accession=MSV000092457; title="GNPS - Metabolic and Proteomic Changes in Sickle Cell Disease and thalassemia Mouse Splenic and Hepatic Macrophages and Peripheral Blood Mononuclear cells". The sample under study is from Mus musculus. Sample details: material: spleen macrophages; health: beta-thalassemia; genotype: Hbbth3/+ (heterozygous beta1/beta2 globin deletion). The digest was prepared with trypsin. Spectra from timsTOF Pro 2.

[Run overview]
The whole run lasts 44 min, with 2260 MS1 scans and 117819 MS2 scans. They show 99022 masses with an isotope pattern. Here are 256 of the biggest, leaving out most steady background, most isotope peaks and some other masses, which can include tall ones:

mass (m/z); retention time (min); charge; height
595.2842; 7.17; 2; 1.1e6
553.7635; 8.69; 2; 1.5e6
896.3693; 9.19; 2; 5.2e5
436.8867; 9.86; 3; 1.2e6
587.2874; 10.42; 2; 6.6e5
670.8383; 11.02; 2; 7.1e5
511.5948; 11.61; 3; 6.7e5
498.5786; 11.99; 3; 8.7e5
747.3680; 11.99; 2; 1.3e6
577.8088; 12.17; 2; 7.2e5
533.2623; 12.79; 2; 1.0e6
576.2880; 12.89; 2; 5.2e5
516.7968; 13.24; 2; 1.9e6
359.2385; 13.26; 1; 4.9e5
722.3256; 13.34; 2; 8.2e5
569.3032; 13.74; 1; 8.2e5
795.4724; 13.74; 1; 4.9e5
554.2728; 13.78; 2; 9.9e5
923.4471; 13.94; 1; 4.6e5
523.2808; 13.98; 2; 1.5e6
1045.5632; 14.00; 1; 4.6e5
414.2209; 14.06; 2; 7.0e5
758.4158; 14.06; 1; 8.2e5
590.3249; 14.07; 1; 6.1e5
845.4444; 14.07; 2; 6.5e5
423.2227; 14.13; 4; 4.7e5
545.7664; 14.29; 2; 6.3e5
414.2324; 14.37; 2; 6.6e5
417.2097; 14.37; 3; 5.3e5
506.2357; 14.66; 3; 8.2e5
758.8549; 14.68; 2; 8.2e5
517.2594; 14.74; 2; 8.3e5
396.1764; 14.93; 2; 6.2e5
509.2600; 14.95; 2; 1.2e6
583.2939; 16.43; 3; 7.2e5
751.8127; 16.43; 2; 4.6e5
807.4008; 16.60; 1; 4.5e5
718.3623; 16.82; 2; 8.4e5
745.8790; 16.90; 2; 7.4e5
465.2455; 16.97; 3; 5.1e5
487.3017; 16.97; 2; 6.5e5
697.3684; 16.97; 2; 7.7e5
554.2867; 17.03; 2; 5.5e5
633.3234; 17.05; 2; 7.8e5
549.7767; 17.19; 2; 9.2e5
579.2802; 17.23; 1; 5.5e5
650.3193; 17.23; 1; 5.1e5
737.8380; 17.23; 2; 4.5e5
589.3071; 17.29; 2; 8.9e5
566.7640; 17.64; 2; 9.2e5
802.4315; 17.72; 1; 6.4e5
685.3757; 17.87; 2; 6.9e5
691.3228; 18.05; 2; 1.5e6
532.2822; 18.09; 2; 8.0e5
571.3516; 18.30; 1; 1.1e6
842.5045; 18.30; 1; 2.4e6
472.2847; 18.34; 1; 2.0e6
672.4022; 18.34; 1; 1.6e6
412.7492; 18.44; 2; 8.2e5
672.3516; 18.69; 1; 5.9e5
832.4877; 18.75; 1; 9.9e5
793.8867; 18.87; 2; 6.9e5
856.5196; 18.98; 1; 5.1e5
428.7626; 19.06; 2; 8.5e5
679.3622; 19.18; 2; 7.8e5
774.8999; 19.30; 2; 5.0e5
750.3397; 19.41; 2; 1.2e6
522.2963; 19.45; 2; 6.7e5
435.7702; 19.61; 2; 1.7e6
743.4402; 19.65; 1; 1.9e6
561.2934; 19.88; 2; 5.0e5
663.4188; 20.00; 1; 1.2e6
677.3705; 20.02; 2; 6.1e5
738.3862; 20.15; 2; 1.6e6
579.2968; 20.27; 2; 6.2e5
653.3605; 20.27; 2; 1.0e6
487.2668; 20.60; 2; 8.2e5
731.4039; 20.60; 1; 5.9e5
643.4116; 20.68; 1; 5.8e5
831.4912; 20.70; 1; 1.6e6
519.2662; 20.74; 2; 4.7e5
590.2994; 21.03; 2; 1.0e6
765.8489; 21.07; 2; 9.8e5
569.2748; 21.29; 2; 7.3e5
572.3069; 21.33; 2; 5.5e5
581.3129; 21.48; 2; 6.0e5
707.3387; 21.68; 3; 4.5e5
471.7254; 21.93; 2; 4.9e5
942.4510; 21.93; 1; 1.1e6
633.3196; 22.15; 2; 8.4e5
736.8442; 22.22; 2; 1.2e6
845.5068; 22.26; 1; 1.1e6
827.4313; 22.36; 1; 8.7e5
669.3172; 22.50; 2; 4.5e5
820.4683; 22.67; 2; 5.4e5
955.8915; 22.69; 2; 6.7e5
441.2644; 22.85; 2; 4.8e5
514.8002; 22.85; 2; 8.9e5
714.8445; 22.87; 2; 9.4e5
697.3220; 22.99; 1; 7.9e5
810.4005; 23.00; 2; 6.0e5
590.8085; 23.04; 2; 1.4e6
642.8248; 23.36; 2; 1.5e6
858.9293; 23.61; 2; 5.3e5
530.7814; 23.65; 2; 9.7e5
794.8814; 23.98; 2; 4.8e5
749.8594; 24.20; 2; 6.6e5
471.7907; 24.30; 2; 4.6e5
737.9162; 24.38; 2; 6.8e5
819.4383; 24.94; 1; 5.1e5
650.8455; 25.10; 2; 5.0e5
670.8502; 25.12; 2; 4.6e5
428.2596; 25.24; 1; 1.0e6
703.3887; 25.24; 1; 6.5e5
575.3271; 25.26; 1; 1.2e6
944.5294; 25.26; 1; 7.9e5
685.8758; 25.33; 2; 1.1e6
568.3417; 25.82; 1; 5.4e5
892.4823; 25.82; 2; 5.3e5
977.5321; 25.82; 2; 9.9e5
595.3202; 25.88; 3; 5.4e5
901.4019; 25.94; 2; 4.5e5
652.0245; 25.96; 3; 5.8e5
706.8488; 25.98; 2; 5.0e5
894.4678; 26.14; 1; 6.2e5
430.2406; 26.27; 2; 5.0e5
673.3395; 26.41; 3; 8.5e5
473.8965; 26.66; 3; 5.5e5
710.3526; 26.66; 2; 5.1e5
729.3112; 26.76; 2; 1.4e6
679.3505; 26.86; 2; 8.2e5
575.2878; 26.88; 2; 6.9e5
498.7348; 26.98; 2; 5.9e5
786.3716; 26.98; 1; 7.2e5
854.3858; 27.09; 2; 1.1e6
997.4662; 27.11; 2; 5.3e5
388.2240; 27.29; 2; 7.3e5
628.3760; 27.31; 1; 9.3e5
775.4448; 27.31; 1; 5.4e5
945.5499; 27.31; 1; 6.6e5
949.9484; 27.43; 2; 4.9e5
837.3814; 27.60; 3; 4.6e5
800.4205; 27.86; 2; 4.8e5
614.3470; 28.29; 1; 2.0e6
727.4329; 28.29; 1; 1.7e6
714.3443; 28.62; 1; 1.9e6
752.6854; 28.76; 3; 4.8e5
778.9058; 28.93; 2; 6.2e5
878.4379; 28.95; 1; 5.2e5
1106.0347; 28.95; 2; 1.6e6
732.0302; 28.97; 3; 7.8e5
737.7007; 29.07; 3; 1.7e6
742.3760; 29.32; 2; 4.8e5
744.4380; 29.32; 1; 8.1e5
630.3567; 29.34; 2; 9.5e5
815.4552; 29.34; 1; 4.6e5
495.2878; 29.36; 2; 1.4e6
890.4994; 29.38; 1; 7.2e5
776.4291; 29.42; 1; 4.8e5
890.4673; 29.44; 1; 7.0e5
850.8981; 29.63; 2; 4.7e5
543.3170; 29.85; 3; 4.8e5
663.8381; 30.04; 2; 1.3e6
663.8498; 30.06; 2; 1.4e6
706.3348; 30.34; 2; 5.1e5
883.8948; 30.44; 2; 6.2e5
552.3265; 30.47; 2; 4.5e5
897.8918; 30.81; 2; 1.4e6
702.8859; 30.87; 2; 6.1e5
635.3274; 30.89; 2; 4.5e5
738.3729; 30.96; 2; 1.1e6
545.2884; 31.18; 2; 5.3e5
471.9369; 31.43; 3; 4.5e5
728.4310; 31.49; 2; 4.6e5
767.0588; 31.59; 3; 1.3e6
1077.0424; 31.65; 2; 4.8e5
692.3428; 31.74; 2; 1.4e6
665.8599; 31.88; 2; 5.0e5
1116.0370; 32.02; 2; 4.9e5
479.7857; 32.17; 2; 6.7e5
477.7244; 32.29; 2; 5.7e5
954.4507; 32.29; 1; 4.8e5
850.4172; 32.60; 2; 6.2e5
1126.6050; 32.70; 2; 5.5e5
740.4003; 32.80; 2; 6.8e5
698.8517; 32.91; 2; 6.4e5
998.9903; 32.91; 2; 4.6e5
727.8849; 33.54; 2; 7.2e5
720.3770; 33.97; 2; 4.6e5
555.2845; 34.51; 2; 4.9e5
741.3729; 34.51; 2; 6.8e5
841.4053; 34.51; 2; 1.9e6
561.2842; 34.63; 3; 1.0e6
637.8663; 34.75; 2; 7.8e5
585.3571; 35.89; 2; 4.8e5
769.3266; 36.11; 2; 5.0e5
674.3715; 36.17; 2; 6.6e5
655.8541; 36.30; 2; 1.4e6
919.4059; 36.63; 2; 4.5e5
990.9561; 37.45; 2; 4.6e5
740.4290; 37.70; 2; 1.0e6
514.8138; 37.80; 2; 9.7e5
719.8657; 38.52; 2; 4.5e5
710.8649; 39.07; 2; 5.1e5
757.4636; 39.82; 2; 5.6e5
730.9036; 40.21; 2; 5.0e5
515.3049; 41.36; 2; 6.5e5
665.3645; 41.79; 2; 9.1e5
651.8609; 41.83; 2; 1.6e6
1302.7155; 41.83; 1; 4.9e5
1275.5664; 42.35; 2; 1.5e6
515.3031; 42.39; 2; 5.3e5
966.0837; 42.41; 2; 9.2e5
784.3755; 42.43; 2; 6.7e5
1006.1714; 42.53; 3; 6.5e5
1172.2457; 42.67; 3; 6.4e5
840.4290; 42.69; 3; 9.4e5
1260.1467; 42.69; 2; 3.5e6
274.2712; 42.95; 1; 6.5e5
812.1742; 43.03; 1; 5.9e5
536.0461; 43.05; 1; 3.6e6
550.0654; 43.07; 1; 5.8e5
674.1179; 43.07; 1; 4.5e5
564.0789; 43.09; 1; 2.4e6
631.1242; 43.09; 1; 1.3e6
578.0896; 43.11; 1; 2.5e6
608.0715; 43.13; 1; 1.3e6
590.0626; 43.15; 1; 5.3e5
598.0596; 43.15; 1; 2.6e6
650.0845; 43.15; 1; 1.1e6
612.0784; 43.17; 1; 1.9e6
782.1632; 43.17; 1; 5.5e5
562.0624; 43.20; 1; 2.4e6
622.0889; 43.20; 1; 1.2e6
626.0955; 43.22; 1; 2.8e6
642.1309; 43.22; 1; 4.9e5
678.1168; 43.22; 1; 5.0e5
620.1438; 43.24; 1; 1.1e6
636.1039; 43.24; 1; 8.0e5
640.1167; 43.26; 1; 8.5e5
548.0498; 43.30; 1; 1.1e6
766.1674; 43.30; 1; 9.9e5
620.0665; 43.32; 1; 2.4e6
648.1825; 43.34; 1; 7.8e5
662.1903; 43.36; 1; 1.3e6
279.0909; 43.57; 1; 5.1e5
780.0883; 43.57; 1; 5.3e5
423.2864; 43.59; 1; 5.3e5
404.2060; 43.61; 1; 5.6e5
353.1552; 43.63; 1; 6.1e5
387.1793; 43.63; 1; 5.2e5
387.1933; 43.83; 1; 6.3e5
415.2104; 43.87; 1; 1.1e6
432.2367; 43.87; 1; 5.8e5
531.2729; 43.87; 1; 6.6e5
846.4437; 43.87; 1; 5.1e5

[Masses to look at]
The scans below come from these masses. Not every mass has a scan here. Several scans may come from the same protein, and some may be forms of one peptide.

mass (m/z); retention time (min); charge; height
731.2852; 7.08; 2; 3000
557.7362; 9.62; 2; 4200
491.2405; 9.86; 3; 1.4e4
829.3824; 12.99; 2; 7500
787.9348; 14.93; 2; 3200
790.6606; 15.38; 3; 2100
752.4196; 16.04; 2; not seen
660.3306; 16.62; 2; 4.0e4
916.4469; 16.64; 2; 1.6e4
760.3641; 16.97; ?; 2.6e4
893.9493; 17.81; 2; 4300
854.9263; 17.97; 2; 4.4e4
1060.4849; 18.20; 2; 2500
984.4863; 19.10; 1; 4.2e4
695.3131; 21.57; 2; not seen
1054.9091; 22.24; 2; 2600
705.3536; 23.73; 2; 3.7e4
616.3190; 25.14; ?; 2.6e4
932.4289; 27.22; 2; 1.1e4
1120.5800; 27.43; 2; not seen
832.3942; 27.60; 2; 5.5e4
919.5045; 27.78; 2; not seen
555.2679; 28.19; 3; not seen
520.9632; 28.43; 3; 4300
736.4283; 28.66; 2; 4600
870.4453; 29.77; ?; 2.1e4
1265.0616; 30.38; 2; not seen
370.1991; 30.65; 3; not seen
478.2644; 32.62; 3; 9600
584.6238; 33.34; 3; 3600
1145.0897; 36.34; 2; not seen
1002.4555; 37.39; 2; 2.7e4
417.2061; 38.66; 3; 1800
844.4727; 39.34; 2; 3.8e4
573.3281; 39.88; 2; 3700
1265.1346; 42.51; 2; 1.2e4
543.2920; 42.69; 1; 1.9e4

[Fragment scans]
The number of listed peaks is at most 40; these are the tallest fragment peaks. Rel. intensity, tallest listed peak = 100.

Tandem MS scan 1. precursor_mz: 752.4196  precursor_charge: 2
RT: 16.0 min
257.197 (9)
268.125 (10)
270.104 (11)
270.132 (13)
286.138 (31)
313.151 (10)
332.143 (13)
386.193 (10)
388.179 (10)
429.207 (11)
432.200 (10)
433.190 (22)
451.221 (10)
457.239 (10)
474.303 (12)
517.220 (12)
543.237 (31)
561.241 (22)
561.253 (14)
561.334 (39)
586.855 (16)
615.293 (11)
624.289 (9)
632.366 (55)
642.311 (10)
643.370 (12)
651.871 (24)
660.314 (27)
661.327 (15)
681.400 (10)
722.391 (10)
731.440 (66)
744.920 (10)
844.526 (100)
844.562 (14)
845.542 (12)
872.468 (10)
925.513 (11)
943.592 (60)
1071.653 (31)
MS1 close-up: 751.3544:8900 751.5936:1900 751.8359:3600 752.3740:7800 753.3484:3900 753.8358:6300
Assignments:
ion	m/z
y4	474.303
y5 +S	561.334
y6 +A	632.366
y7 +V	731.440
y8 +L	844.526
y9 +V	943.592
y10 +Q	1071.653
y11++ +T	586.855
b3 +TTE	332.143
b4 +T	433.190
b5 +Q	561.253
b6 +V	660.314
b8 +LV	872.468
y2-H2O	257.197
b5-H2O	543.237
b6-H2O	642.311
b9-H2O	925.513
Proposed peptides:
1. TTETQVLVASAQKK (0.99)
Protein: Histidine--tRNA ligase, cytoplasmic (Hars1, Q61035)

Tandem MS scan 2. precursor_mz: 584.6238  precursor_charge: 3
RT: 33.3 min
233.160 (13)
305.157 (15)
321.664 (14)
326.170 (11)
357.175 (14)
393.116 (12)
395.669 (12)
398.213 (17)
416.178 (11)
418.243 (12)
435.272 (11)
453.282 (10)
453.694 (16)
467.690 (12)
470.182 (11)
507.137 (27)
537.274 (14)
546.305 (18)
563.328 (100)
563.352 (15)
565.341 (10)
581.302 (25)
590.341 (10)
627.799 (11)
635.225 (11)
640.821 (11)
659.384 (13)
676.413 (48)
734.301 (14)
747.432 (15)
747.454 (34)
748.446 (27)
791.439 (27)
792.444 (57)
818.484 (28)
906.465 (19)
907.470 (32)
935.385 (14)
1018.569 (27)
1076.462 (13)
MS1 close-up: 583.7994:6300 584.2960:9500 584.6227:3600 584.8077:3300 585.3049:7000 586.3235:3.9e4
Assignments:
ion	m/z
y3 +IFR	435.272
y4 +Q	563.328
y5 +I	676.413
y6 +A	747.454
y7 +A	818.484
y9 +AE	1018.569
b4	507.137
b5 +K	635.225
b6 +V	734.301
b8++ +AE	467.690
b10 +AA	1076.462
y2-NH3	305.157
y3-NH3	418.243
y4-NH3	546.305
y5-NH3	659.384
Proposed peptides:
1. M[Oxidation]EDDKVAEAAIQIFR (0.99)
Protein: Sister chromatid cohesion protein PDS5 homolog A (Pds5a, Q6A026)

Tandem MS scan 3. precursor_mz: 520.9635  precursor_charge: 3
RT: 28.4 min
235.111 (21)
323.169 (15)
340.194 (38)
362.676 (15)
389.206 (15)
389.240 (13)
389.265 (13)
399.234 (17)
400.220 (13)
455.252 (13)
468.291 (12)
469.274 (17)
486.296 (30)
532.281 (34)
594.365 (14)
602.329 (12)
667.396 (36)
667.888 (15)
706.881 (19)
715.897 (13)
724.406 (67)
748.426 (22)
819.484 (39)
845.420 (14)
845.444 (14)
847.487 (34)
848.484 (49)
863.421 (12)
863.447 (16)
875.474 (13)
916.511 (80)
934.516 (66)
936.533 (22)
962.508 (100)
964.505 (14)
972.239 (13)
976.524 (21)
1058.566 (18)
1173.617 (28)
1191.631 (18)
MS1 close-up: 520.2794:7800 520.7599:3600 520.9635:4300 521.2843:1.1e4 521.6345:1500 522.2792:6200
Assignments:
ion	m/z
y4	486.296
y7 +FSV	819.484
y8 +P	916.511
y12++	724.406
b8	976.524
y4-H2O	468.291
y4-NH3	469.274
y12-NH3++	715.897
b9-NH3	1058.566
Proposed peptides:
1. LDFLRPFSVPNKK (0.90)
Protein: Proteasome subunit beta type-7 (Psmb7, P70195)

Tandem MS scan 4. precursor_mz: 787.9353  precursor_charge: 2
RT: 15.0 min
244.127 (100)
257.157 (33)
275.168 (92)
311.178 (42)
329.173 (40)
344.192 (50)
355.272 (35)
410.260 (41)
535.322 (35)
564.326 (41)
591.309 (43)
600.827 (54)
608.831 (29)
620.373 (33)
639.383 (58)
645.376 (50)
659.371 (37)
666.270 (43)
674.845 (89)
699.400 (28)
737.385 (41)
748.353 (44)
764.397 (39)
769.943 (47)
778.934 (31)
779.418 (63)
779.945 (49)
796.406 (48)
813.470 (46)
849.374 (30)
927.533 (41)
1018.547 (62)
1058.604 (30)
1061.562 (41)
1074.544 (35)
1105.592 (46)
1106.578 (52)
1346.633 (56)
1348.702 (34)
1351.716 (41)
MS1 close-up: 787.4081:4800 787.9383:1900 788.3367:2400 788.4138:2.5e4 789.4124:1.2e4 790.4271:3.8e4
Assignments:
ion	m/z
y2 +QK	275.168
y10	1105.592
y12 +DK	1348.702
y12++	674.845
b6	699.400
y11-NH3++	608.831
prec-H2O++	778.934
prec-NH3++	779.418
Proposed peptides:
1. IIDKTQLNSSSLQK (0.50)
2. something else (0.50)
Protein: Serine/threonine-protein kinase MARK2 (Mark2, Q05512), if the peptide is right

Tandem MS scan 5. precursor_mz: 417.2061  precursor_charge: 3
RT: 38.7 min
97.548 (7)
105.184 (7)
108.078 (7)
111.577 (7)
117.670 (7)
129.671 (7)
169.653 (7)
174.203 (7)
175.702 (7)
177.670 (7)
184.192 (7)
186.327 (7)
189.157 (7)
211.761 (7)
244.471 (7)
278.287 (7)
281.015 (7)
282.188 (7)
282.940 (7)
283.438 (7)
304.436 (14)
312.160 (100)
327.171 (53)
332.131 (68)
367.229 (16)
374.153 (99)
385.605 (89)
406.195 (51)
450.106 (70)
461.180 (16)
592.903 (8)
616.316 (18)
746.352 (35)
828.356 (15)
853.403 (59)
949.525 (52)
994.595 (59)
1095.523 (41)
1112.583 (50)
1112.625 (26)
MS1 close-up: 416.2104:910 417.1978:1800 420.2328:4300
Assignments: -
Proposed peptides: unassigned

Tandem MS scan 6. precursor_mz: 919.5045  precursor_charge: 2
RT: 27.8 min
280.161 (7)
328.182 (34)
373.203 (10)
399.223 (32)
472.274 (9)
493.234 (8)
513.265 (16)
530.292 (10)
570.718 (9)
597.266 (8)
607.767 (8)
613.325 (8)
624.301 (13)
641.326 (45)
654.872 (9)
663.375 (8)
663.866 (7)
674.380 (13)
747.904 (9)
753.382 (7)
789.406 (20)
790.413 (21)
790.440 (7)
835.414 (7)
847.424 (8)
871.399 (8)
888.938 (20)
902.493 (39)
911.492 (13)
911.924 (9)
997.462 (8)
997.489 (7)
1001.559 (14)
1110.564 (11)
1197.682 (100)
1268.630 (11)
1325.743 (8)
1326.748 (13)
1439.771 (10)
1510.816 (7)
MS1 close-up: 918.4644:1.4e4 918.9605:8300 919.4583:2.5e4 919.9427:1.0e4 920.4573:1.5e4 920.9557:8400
Assignments:
ion	m/z
y7	674.380
y8 +D	789.406
y9 +I	902.493
y10 +V	1001.559
y12 +PV	1197.682
y13 +Q	1325.743
y13++	663.375
y14 +N	1439.771
y15 +A	1510.816
b3 +DVI	328.182
b4 +A	399.223
b5 +N	513.265
b6 +Q	641.326
b6-NH3	624.301
a6	613.325
Proposed peptides:
1. DVIANQPVVIDNGSGVIK (0.90)
Protein: Alpha-centractin (Actr1a, P61164)

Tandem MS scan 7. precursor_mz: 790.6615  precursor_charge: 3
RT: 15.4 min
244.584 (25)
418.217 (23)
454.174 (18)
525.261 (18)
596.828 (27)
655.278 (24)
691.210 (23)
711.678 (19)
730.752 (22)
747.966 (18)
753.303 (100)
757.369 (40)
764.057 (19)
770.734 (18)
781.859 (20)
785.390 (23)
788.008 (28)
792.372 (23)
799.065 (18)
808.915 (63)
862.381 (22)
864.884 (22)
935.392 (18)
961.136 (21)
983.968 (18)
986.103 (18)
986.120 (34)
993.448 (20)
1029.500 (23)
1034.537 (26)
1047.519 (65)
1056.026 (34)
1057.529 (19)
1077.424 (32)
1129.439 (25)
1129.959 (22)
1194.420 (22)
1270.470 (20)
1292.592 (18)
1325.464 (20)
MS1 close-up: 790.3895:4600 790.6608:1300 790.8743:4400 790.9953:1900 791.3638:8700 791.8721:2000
Assignments:
ion	m/z
y7++	418.217
y9 +PD	1047.519
b10	1194.420
y9-H2O	1029.500
Proposed peptides:
1. IPGTC[Carbamidomethyl]C[Carbamidomethyl]DTC[Carbamidomethyl]EEPDC[Carbamidomethyl]KDITAK (0.60)
2. something else (0.40)
Protein: von Willebrand factor (Vwf, Q8CIZ8), if the peptide is right

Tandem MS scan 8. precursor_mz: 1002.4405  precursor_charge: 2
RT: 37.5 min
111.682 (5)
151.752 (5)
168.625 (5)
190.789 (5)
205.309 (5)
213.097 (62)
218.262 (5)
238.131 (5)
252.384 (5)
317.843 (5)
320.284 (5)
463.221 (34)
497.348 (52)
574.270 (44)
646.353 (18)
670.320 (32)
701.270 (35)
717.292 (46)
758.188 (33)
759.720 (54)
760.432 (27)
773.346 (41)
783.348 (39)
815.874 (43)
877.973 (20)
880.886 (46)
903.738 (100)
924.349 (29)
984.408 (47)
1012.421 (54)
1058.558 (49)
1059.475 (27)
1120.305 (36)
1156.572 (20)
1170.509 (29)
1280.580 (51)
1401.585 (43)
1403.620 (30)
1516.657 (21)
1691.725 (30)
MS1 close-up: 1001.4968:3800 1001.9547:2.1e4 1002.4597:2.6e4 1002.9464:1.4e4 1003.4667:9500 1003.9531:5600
Assignments:
ion	m/z
y2 +GH	213.097
y7	717.292
y14	1516.657
y16++ +PF	880.886
b9	1059.475
b10-H2O	1170.509
Proposed peptides:
1. ENPFNSQIEEVFGDQGGH (0.90)
Protein: Acyloxyacyl hydrolase (Aoah, O35298)

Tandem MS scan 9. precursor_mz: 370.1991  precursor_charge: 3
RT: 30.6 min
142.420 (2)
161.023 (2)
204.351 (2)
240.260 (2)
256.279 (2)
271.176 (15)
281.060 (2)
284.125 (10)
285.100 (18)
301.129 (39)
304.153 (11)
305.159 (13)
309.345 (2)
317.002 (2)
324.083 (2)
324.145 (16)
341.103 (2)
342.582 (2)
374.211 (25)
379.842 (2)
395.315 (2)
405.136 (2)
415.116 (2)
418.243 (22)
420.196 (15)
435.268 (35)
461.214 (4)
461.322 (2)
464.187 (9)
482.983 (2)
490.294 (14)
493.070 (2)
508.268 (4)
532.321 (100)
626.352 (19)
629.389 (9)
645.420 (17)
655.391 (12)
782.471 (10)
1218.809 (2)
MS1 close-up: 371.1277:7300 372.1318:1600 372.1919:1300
Assignments:
ion	m/z
y3 +FLR	435.268
y4 +P	532.321
y5 +L	645.420
y6 +H	782.471
b3 +YYH	464.187
y2-NH3	271.176
y3-NH3	418.243
internal-YH	301.129
Proposed peptides:
1. YYHLPFLR (0.99)
Protein: Phosphatidylinositol 4,5-bisphosphate 5-phosphatase A (Inpp5j, P59644)

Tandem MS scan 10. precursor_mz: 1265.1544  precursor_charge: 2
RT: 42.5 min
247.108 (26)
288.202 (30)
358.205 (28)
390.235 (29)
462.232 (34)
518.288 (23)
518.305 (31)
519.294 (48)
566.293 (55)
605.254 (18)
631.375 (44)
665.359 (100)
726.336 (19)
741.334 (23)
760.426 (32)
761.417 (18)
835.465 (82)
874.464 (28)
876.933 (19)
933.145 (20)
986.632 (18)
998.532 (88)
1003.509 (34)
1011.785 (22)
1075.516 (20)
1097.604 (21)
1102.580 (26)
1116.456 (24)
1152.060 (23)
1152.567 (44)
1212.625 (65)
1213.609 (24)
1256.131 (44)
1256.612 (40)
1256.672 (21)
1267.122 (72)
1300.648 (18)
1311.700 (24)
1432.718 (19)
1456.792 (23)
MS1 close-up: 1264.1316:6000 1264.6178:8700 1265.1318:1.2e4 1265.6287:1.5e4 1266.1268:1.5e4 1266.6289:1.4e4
Assignments:
ion	m/z
y2 +LR	288.202
y4 +YD	566.293
y5 +V	665.359
y7 +GI	835.465
y8 +Y	998.532
y9 +V	1097.604
y10 +D	1212.625
y11 +V	1311.700
y19++	1152.060
b3 +LIY	390.235
b4 +Q	518.305
b5 +I	631.375
b6 +E	760.426
b7 +N	874.464
b8 +E	1003.509
b12	1432.718
y6-NH3	761.417
y15-NH3++	876.933
b11-NH3	1300.648
prec-H2O++	1256.131
prec-NH3++	1256.612
y19++ iso1	1152.567
Proposed peptides:
1. LIYQIENENTVDVYGIVYDLR (0.99)
Protein: Receptor-type tyrosine-protein phosphatase eta (Ptprj, Q64455)

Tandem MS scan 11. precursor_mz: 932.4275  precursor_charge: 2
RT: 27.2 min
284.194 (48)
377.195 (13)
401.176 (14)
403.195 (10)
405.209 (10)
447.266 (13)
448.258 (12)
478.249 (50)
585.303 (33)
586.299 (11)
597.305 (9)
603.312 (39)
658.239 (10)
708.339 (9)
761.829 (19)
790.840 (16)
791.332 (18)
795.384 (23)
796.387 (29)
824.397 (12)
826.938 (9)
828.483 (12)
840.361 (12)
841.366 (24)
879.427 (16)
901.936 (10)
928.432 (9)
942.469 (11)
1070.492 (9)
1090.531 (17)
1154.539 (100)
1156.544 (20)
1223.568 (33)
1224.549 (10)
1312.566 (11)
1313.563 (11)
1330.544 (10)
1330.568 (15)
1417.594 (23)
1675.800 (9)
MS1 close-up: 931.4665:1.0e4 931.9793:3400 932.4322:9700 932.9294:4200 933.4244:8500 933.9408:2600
Assignments:
ion	m/z
y4	478.249
y7 +GM[Oxidation]I	795.384
y11	1330.568
y12 +S	1417.594
y13++ +Y	790.840
y14++ +V	840.361
b3 +IAV	284.194
b4 +Y	447.266
y11-H2O	1312.566
y11-NH3	1313.563
Proposed peptides:
1. IAVYSC[Carbamidomethyl]P[Oxidation]FDGM[Oxidation]ITETK (0.30)
2. something else (0.70)
Protein: T-complex protein 1 subunit theta (Cct8, P42932), if the peptide is right

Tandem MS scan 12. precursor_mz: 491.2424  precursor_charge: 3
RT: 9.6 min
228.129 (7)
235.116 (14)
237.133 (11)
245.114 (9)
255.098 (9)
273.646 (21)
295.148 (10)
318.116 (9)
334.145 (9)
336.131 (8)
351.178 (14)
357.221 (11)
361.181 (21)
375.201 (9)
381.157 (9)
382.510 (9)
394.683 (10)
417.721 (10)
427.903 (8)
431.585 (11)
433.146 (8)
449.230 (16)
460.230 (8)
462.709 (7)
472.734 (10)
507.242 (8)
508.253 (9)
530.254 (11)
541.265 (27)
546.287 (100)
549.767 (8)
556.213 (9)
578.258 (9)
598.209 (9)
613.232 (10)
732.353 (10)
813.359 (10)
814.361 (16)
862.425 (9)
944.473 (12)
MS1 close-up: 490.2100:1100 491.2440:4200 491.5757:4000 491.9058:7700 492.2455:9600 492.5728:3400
Assignments:
ion	m/z
y3 +HHR	449.230
y4 +P	546.287
y4++	273.646
b7	813.359
y2-NH3	295.148
y8-CH4SO	944.473
internal-NVH	351.178
Proposed peptides:
1. LNVHM[Oxidation]DSIPHHR (0.90)
Protein: Thioredoxin reductase-like selenoprotein T (Selenot, P62342)

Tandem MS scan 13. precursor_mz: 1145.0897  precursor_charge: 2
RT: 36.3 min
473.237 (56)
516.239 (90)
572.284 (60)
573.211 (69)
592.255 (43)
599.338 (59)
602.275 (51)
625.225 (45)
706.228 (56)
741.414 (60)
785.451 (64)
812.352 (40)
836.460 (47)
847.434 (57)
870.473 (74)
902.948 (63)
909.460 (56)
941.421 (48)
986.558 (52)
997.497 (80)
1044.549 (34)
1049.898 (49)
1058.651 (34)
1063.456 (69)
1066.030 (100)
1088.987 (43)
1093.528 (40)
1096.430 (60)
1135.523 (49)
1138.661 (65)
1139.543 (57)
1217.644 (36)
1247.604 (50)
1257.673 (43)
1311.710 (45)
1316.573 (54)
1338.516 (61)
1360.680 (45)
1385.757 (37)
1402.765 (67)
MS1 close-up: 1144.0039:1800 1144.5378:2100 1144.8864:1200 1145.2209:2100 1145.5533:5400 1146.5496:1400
Assignments: -
Proposed peptides: none found

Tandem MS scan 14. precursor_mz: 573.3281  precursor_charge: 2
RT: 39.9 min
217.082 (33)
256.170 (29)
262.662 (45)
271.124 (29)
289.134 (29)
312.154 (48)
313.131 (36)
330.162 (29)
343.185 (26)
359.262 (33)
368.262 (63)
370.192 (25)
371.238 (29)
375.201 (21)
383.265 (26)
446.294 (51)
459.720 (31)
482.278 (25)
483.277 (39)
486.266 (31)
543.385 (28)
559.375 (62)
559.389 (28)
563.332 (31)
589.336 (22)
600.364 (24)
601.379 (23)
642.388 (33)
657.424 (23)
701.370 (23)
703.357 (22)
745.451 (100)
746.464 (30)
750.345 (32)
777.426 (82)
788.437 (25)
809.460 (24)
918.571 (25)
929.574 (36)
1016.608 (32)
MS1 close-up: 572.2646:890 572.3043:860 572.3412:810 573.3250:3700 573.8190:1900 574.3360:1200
Assignments:
ion	m/z
y3 +LVK	359.262
y4 +S	446.294
y5 +L	559.375
y6 +W	745.451
y8 +LA	929.574
y9 +S	1016.608
b2 +ES	217.082
b3 +L	330.162
b3-H2O	312.154
Proposed peptides:
1. ESLAWLSLVK (0.99)
Protein: Deoxyribose-phosphate aldolase (Dera, Q91YP3)

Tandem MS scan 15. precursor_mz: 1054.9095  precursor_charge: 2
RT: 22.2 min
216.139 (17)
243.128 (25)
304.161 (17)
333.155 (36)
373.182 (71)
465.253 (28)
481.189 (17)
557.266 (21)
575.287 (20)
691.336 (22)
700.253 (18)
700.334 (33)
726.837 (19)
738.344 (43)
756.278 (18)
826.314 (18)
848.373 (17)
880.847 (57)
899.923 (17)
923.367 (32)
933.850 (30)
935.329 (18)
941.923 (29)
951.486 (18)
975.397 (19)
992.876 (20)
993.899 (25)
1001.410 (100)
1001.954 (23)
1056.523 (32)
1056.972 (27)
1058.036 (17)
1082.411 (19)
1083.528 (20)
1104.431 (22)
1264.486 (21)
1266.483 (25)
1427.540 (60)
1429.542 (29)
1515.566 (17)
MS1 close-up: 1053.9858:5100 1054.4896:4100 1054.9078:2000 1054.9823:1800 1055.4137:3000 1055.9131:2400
Assignments: -
Proposed peptides: unassigned

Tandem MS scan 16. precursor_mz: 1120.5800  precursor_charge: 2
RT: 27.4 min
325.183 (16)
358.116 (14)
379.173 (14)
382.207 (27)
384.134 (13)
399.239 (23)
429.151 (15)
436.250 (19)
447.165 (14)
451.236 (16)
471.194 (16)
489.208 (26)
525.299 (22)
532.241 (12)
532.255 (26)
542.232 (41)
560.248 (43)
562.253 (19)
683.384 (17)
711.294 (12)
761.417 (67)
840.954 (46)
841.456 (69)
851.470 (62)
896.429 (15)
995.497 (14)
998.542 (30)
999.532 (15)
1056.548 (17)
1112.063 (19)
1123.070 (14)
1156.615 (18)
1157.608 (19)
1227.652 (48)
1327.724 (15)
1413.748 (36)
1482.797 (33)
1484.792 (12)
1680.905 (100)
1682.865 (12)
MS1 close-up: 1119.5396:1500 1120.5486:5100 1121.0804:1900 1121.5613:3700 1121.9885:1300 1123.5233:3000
Assignments:
ion	m/z
y6	683.384
y8 +PA	851.470
y9 +F	998.542
y11 +TG	1156.615
y12 +A	1227.652
y14 +SV	1413.748
y15 +A	1484.792
y17 +PV	1680.905
y17++	840.954
b5	447.165
b6 +I	560.248
b5-H2O	429.151
b6-H2O	542.232
b10-H2O	896.429
b11-H2O	995.497
a6	532.255
prec-NH3++	1112.063
y17++ iso1	841.456
y11 iso1	1157.608
Proposed peptides:
1. AAGC[Carbamidomethyl]SIPVASVATGFPAGQTHLK (0.90)
Protein: Deoxyribose-phosphate aldolase (Dera, Q91YP3)

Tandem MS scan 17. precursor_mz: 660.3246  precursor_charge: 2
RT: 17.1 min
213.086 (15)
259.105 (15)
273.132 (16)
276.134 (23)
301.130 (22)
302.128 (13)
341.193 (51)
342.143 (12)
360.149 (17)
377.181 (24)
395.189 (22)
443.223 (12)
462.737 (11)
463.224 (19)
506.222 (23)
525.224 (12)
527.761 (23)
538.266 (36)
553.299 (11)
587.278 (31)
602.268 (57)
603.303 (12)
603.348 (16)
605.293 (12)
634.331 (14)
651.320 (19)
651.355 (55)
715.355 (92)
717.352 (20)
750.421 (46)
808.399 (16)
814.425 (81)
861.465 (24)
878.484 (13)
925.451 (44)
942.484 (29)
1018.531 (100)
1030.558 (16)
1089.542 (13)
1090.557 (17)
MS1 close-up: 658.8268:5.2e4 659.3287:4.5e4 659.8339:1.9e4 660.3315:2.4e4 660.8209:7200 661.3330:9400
Assignments:
ion	m/z
y3 +HGK	341.193
y5 +NM[Oxidation]	602.268
y6 +L	715.355
y7 +V	814.425
y8 +Q	942.484
y9 +F	1089.542
b4	506.222
b5 +V	605.293
b10++	587.278
y6-CH4SO	651.355
y7-CH4SO	750.421
y8-CH4SO	878.484
y8-NH3	925.451
y8-NH3++	463.224
b2-H2O	213.086
b3-H2O	360.149
prec-H2O++	651.320
internal-FQ	276.134
internal-TFQ	377.181
Proposed peptides:
1. ETFQVLNM[Oxidation]HGK (0.99)
Protein: Transcription elongation factor SPT5 (Supt5h, O55201)

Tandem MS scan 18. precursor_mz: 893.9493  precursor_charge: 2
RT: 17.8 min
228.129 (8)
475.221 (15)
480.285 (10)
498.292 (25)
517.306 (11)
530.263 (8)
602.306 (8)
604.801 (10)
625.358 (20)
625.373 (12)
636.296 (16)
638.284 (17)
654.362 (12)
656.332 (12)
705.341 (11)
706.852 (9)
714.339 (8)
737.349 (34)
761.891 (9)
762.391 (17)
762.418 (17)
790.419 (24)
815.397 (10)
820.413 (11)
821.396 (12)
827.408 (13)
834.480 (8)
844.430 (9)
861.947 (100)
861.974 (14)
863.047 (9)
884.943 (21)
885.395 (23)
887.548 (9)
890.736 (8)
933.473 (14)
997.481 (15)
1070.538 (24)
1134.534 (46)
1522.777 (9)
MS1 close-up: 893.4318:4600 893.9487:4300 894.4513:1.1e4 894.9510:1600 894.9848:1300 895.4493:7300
Assignments:
ion	m/z
y4	475.221
y5 +Y	638.284
y6 +V	737.349
y8 +LM[Oxidation]	997.481
y9 +H	1134.534
y10++ +H	636.296
b7	790.419
y8-CH4SO	933.473
b5-H2O	498.292
a7	762.418
prec-CH4SO++	861.947
prec-H2O++	884.943
Proposed peptides:
1. SLITTHHLM[Oxidation]VYGNER (0.90)
Protein: Phosphatidylinositol-binding clathrin assembly protein (Picalm, Q7M6Y3)

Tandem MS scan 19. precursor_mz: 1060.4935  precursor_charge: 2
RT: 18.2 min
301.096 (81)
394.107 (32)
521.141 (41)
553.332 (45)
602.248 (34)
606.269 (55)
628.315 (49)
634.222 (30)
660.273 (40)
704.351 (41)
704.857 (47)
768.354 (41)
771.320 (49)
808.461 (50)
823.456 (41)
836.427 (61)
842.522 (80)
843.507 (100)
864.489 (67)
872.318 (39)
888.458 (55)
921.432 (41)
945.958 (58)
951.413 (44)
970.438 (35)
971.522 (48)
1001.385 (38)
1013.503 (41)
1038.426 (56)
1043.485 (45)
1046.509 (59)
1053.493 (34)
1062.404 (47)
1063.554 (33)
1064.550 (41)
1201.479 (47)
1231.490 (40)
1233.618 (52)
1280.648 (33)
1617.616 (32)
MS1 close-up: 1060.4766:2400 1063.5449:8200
Assignments:
ion	m/z
y7	921.432
y10 +KPS	1233.618
b5	602.248
b14-NH3++	768.354
Proposed peptides:
1. AC[Carbamidomethyl]C[Carbamidomethyl]PLEGVKPSPQQTEYR (0.60)
2. something else (0.40)
Protein: tRNA (uracil-5-)-methyltransferase homolog A (Trmt2a, Q8BNV1), if the peptide is right

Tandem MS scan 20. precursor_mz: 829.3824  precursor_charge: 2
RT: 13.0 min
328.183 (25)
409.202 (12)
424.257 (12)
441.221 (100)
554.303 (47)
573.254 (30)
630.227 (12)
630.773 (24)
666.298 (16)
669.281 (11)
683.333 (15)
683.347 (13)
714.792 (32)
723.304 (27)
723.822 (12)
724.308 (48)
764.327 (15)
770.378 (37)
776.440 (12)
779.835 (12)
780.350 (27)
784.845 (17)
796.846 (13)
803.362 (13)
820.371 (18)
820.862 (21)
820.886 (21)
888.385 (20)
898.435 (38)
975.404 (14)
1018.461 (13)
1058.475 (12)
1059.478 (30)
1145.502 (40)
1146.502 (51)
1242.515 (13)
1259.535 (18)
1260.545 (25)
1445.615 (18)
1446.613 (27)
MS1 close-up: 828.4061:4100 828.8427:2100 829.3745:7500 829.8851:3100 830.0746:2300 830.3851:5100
Assignments:
ion	m/z
y3 +HER	441.221
y4 +L	554.303
y5 +E	683.347
y6 +S	770.378
y7 +Q	898.435
y8 +C[Carbamidomethyl]	1058.475
y9 +S	1145.502
y9++	573.254
y10 +N	1259.535
y12 +DA	1445.615
y12++	723.304
y13++ +L	779.835
b3 +VLD	328.183
b8	888.385
b9 +S	975.404
y10-NH3	1242.515
y12-NH3++	714.792
b12-NH3++	669.281
prec-H2O++	820.371
prec-NH3++	820.862
y9 iso1	1146.502
y10 iso1	1260.545
y12 iso1	1446.613
Proposed peptides:
1. VLDANSC[Carbamidomethyl]QSELHER (0.99)
Protein: Serine/threonine-protein kinase MARK2 (Mark2, Q05512)

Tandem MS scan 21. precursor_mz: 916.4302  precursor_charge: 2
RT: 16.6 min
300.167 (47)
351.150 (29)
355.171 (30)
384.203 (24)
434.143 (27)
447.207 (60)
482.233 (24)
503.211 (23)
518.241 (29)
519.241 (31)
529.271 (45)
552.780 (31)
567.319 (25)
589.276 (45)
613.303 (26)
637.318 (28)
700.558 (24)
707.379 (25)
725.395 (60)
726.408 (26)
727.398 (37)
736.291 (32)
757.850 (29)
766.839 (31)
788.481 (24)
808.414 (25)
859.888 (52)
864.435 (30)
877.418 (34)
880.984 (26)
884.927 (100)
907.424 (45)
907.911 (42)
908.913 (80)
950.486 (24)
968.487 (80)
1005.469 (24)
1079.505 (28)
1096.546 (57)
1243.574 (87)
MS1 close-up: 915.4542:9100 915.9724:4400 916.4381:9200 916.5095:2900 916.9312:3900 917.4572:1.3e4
Assignments:
ion	m/z
y5	529.271
y7 +PV	725.395
y9 +QD	968.487
y10 +Q	1096.546
y11 +M[Oxidation]	1243.574
y14++ +M[Oxidation]AA	766.839
y15++ +W	859.888
b2 +LW	300.167
b3 +M[Oxidation]	447.207
b4 +A	518.241
b5 +A	589.276
y7-H2O	707.379
y9-H2O	950.486
y10-NH3	1079.505
y14-H2O++	757.850
prec-H2O++	907.424
prec-NH3++	907.911
Proposed peptides:
1. LWM[Oxidation]AAM[Oxidation]QQDPVASSHK (0.99)
Protein: Glutathione S-transferase omega-1 (Gsto1, O09131)

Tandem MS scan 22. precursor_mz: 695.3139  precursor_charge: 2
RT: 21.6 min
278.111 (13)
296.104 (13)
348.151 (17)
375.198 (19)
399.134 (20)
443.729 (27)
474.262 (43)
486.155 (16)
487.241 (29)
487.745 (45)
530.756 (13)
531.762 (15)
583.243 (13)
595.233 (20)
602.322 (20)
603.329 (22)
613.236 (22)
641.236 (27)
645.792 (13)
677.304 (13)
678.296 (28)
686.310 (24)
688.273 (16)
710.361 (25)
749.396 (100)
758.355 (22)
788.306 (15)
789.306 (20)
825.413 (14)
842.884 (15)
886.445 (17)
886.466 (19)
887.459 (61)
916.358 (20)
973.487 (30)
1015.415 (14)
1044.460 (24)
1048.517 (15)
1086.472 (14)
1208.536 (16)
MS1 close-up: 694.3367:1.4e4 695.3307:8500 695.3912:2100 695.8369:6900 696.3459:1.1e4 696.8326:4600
Assignments:
ion	m/z
y3 +AER	375.198
y4 +V	474.262
y5 +Q	602.322
y6 +F	749.396
y7 +H	886.445
y7++	443.729
y8 +S	973.487
y8++	487.241
y9++ +S	530.756
b6	641.236
b7 +F	788.306
b8 +Q	916.358
b9 +V	1015.415
b10 +A	1086.472
b4-H2O	399.134
a6	613.236
prec-H2O++	686.310
Proposed peptides:
1. C[Pyro-carbamidomethyl]VSSSHFQVAER (0.70)
2. something else (0.30)
Protein: Serine/threonine-protein phosphatase 2A 56 kDa regulatory subunit alpha isoform (Ppp2r5a, Q6PD03), if the peptide is right

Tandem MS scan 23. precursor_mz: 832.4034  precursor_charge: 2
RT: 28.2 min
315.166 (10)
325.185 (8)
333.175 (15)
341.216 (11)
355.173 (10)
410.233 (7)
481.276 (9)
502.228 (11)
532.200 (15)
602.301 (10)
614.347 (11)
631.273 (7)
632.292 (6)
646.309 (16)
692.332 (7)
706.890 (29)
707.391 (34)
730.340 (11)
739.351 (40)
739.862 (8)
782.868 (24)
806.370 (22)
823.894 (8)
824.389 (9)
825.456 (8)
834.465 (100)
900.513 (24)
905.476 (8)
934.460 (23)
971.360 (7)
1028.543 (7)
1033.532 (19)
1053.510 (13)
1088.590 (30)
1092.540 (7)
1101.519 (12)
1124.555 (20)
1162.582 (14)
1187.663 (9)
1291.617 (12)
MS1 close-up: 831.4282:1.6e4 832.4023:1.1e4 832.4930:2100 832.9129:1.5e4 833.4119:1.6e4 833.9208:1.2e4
Assignments:
ion	m/z
y3 +GEK	333.175
y6 +EMV	692.332
y7 +N	806.370
y8 +K	934.460
y9 +V	1033.532
y10 +E	1162.582
y11 +E	1291.617
y11++	646.309
y12++ +W	739.351
y13++ +S	782.868
b4	502.228
b5 +E	631.273
b6 +V	730.340
b9 +KNE	1101.519
y3-H2O	315.166
b3-H2O	355.173
prec-NH3++	823.894
internal-SWEE	532.200
prec-NH3++ iso1	824.389
Proposed peptides:
1. VSWEEVKNEMVGEK (0.99)
Protein: Histidine--tRNA ligase, cytoplasmic (Hars1, Q61035)

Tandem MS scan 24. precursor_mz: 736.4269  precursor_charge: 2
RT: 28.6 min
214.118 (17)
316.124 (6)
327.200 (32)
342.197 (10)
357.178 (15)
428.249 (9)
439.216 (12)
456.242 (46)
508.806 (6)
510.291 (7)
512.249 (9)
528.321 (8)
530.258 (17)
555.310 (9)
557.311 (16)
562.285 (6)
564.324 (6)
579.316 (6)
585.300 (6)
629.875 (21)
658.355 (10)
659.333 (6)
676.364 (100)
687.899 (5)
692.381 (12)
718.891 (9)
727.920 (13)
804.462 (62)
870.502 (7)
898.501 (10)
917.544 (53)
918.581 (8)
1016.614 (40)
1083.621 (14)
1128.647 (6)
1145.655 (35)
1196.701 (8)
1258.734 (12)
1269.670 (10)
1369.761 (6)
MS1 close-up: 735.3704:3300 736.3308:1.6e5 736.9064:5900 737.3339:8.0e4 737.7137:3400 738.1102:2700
Assignments:
ion	m/z
y4	579.316
y5 +P	676.364
y6 +K	804.462
y7 +I	917.544
y8 +V	1016.614
y8++	508.806
y9 +E	1145.655
y10 +L	1258.734
y10++	629.875
b2 +VN	214.118
b3 +L	327.200
b4 +E	456.242
b5 +V	555.310
y4-NH3	562.285
y5-H2O	658.355
y5-NH3	659.333
y9-NH3	1128.647
y9-H2O++	564.324
b4-NH3	439.216
a4	428.249
prec-NH3++	727.920
internal-NLE	357.178
internal-PW[Dioxidation]IT	530.258
Proposed peptides:
1. VNLEVIKPW[Dioxidation]ITK (0.85)
2. something else (0.15)
Protein: Serine/arginine repetitive matrix protein 1 (Srrm1, Q52KI8)

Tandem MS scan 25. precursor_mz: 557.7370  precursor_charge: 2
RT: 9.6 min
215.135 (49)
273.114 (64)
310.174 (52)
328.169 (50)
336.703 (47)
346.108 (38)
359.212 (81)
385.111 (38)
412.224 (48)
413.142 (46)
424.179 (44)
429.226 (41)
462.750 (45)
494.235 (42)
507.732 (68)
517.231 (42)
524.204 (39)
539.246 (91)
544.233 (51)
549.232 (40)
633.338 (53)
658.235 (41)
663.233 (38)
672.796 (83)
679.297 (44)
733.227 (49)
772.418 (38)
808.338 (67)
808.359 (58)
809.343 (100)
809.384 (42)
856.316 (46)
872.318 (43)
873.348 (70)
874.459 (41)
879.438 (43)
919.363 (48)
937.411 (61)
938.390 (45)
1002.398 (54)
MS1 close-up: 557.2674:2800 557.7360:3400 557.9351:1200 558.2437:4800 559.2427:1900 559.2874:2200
Assignments:
ion	m/z
y2 +YK	310.174
y4 +DN	539.246
a2	215.135
prec-NH3++	549.232
Proposed peptides:
1. LEEGM[Oxidation]DNYK (0.90)
Protein: Glutathione S-transferase omega-1 (Gsto1, O09131)

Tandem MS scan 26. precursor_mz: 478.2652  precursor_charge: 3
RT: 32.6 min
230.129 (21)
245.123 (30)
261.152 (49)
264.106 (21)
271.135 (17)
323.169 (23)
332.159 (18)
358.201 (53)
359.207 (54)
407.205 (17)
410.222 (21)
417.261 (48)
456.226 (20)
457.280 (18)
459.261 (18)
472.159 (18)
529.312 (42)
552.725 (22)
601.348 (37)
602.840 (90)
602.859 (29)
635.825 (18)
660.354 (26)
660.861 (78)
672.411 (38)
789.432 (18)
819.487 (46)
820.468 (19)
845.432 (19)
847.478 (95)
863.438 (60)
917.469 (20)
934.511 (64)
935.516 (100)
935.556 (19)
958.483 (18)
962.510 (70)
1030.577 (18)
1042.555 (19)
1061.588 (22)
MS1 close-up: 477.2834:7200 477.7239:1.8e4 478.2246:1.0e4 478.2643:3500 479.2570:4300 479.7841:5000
Assignments:
ion	m/z
y2 +NK	261.152
y3 +P	358.201
y4 +V	457.280
y9++	529.312
y10++ +F	602.840
y11++ +D	660.354
Proposed peptides:
1. LDFLRPFSVPNK (0.90)
Protein: Proteasome subunit beta type-7 (Psmb7, P70195)

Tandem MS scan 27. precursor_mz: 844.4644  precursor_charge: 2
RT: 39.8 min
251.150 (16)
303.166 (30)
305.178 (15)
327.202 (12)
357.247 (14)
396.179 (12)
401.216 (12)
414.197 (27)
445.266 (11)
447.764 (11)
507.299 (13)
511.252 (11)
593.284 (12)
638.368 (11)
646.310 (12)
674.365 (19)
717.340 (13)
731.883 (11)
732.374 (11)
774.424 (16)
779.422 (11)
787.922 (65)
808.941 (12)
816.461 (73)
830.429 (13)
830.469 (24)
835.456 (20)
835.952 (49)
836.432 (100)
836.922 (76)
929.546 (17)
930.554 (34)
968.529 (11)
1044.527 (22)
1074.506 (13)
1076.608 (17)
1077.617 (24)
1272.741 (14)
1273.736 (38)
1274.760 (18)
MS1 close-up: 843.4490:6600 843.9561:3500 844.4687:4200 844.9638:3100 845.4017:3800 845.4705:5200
Assignments: -
Proposed peptides: unidentified
Several fragments fit a peptide of similar m/z: LGDQPVFLPTQMLVK, charge 2, m/z 843.46; its peaks: b4 414.197, b5 511.252, y7 816.461, y8 929.546, y11 1272.741

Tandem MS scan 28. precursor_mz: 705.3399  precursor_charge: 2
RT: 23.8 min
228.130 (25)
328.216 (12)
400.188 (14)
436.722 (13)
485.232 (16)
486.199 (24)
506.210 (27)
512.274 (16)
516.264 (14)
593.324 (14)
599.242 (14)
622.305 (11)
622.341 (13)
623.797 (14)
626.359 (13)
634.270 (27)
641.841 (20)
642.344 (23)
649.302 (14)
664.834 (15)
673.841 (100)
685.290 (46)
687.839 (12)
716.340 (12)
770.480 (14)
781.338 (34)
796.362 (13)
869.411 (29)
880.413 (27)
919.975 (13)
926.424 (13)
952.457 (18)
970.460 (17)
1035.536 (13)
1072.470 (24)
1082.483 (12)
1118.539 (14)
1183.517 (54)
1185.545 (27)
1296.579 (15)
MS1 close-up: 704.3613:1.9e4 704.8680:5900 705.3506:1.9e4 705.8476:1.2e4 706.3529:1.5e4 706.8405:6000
Assignments:
ion	m/z
y4	506.210
y5 +Q	634.270
y6 +F	781.338
y7 +V	880.413
y9 +SD	1082.483
y10 +T	1183.517
y11 +L	1296.579
b5-H2O	512.274
Proposed peptides:
1. ILTSDVFQGC[Carbamidomethyl]NR (0.99)
Protein: von Willebrand factor (Vwf, Q8CIZ8)

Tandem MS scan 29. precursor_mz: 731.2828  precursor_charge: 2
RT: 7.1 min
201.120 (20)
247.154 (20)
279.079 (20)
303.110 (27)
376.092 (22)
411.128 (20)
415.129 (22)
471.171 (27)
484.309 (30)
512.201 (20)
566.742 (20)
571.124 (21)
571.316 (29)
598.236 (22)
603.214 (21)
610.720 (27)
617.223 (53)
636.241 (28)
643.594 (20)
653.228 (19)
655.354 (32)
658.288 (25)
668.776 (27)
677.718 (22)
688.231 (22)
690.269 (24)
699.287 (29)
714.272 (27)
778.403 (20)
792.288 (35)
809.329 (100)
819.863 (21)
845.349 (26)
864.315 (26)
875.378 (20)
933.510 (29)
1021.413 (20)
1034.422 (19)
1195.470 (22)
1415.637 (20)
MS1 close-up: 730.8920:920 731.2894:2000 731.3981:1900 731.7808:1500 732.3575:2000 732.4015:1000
Assignments:
ion	m/z
y4	598.236
y6 +PN	809.329
y6-NH3	792.288
y8-CH4SO	1021.413
y10-CH4SO	1195.470
prec-CH4SO++	699.287
Proposed peptides:
1. TTSSM[Oxidation]EPNEMM[Dioxidation]R (0.20)
2. TTSSM[Oxidation]EPNEM[Dioxidation]MR (0.20)
3. something else (0.60)
Localization is not certain.
Protein: Serine/threonine-protein kinase MARK2 (Mark2, Q05512), if the peptide is right

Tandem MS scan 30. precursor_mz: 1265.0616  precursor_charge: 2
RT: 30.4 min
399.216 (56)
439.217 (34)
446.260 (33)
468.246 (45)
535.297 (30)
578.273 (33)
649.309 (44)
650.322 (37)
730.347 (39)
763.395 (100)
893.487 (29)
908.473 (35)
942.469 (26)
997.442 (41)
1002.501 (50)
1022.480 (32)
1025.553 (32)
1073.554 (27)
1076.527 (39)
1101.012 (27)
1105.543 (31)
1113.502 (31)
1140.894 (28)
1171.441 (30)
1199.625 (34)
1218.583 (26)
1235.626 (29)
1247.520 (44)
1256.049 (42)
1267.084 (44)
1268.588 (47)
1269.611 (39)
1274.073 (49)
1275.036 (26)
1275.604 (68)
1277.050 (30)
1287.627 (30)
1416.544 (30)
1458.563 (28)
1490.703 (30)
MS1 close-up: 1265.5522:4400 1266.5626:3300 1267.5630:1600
Assignments:
ion	m/z
b6	649.309
b10	1105.543
b13 +QEQ	1490.703
prec-H2O++	1256.049
Proposed peptides:
1. AVYSIDIEDVQEQC[Carbamidomethyl]SC[Carbamidomethyl]C[Carbamidomethyl]LPSR (0.60)
2. something else (0.40)
Protein: von Willebrand factor (Vwf, Q8CIZ8), if the peptide is right

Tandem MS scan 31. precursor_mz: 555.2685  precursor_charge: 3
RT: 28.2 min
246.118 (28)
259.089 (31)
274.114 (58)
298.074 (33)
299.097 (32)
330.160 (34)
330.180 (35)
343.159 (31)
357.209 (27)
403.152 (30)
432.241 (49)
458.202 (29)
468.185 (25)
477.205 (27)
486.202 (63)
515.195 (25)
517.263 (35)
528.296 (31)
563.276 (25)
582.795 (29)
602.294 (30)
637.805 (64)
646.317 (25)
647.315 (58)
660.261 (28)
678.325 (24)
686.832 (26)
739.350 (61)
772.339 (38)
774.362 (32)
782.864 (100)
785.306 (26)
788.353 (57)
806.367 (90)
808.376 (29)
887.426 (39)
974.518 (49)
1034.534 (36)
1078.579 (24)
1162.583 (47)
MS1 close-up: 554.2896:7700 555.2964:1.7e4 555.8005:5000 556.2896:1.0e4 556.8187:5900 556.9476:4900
Same neutral mass as scan 23, in a different charge state and at about the same time. Shared peaks include that scan's y7, y10, y11++, y12++ and y13++.
Assignments:
ion	m/z
y4	432.241
y5 +M	563.276
y7 +NE	806.367
y9++ +VK	517.263
y10 +E	1162.583
y11++ +E	646.317
y12++ +W	739.350
y13++ +S	782.864
y7-H2O	788.353
y11-NH3++	637.805
y13-NH3++	774.362
internal-EVK	357.209
Proposed peptides:
1. VSWEEVKNEMVGEK (0.99)
Protein: Histidine--tRNA ligase, cytoplasmic (Hars1, Q61035)

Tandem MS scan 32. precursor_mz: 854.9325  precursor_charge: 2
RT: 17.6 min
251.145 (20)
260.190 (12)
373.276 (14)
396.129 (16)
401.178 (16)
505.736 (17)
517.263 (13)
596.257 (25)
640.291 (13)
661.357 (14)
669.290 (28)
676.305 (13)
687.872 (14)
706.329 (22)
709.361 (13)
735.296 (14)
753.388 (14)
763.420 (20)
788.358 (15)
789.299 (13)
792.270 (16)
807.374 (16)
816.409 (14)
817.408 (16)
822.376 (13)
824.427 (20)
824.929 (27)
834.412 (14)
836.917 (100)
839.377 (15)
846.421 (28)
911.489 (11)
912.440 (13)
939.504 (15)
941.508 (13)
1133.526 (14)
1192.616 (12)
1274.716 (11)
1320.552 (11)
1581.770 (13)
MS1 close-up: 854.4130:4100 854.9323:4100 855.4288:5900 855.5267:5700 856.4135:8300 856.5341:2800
Assignments:
ion	m/z
y3 +ILK	373.276
y7	763.420
y11	1192.616
b5	517.263
prec-NH3++	846.421
Proposed peptides:
1. KDSSVQEATSTSDILK (0.60)
2. something else (0.40)
Protein: Serine/arginine repetitive matrix protein 1 (Srrm1, Q52KI8), if the peptide is right

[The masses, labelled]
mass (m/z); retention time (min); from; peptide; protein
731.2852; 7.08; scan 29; TTSSM[Oxidation]EPNEMM[Dioxidation]R (only a guess); Mark2, if the peptide is right
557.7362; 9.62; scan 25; LEEGM[Oxidation]DNYK; Gsto1
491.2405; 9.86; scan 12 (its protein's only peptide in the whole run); LNVHM[Oxidation]DSIPHHR; Selenot (rests on one peptide)
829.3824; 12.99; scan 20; VLDANSC[Carbamidomethyl]QSELHER; Mark2
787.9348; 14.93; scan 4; IIDKTQLNSSSLQK (uncertain); Mark2, if the peptide is right
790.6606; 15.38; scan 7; IPGTC[Carbamidomethyl]C[Carbamidomethyl]DTC[Carbamidomethyl]EEPDC[Carbamidomethyl]KDITAK (uncertain); Vwf, if the peptide is right
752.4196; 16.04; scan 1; TTETQVLVASAQKK; Hars1
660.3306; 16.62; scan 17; ETFQVLNM[Oxidation]HGK; Supt5h
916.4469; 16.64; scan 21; LWM[Oxidation]AAM[Oxidation]QQDPVASSHK; Gsto1
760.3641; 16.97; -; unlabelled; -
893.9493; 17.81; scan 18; SLITTHHLM[Oxidation]VYGNER; Picalm
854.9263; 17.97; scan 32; KDSSVQEATSTSDILK (uncertain); Srrm1, if the peptide is right
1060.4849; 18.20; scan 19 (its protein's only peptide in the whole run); AC[Carbamidomethyl]C[Carbamidomethyl]PLEGVKPSPQQTEYR (uncertain); Trmt2a, if the peptide is right (rests on one peptide)
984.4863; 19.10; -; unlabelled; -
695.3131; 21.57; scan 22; C[Pyro-carbamidomethyl]VSSSHFQVAER (uncertain); Ppp2r5a, if the peptide is right
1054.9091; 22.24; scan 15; unlabelled; -
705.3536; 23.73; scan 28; ILTSDVFQGC[Carbamidomethyl]NR; Vwf
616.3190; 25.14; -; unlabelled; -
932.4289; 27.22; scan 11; IAVYSC[Carbamidomethyl]P[Oxidation]FDGM[Oxidation]ITETK (only a guess); Cct8, if the peptide is right
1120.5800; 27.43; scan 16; AAGC[Carbamidomethyl]SIPVASVATGFPAGQTHLK; Dera
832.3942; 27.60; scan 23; VSWEEVKNEMVGEK; Hars1
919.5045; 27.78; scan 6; DVIANQPVVIDNGSGVIK; Actr1a
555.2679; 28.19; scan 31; VSWEEVKNEMVGEK; Hars1
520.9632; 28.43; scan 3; LDFLRPFSVPNKK; Psmb7
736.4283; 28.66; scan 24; VNLEVIKPW[Dioxidation]ITK; Srrm1
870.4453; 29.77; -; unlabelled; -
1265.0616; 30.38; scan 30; AVYSIDIEDVQEQC[Carbamidomethyl]SC[Carbamidomethyl]C[Carbamidomethyl]LPSR (uncertain); Vwf, if the peptide is right
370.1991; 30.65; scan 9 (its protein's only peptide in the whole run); YYHLPFLR; Inpp5j (rests on one peptide)
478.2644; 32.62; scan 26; LDFLRPFSVPNK; Psmb7
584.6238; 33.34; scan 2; M[Oxidation]EDDKVAEAAIQIFR; Pds5a
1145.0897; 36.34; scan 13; unlabelled; -
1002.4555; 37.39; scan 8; ENPFNSQIEEVFGDQGGH; Aoah
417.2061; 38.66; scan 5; unlabelled; -
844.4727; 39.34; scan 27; unlabelled; -
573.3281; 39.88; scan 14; ESLAWLSLVK; Dera
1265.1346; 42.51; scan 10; LIYQIENENTVDVYGIVYDLR; Ptprj
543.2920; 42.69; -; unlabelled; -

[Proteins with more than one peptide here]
- Scans 1, 23 and 31: 2 peptides of Histidine--tRNA ligase, cytoplasmic (Hars1, Q61035). These scans cover residues 244-257 and 406-419 of its 509 residues.
- Scans 3 and 26: 2 peptides of Proteasome subunit beta type-7 (Psmb7, P70195). These scans cover residues 226-238 of its 277 residues.
- Scans 14 and 16: 2 peptides of Deoxyribose-phosphate aldolase (Dera, Q91YP3). These scans cover residues 115-137 and 264-273 of its 318 residues.
- Scans 21 and 25: 2 peptides of Glutathione S-transferase omega-1 (Gsto1, O09131). These scans cover residues 153-161 and 200-215 of its 240 residues.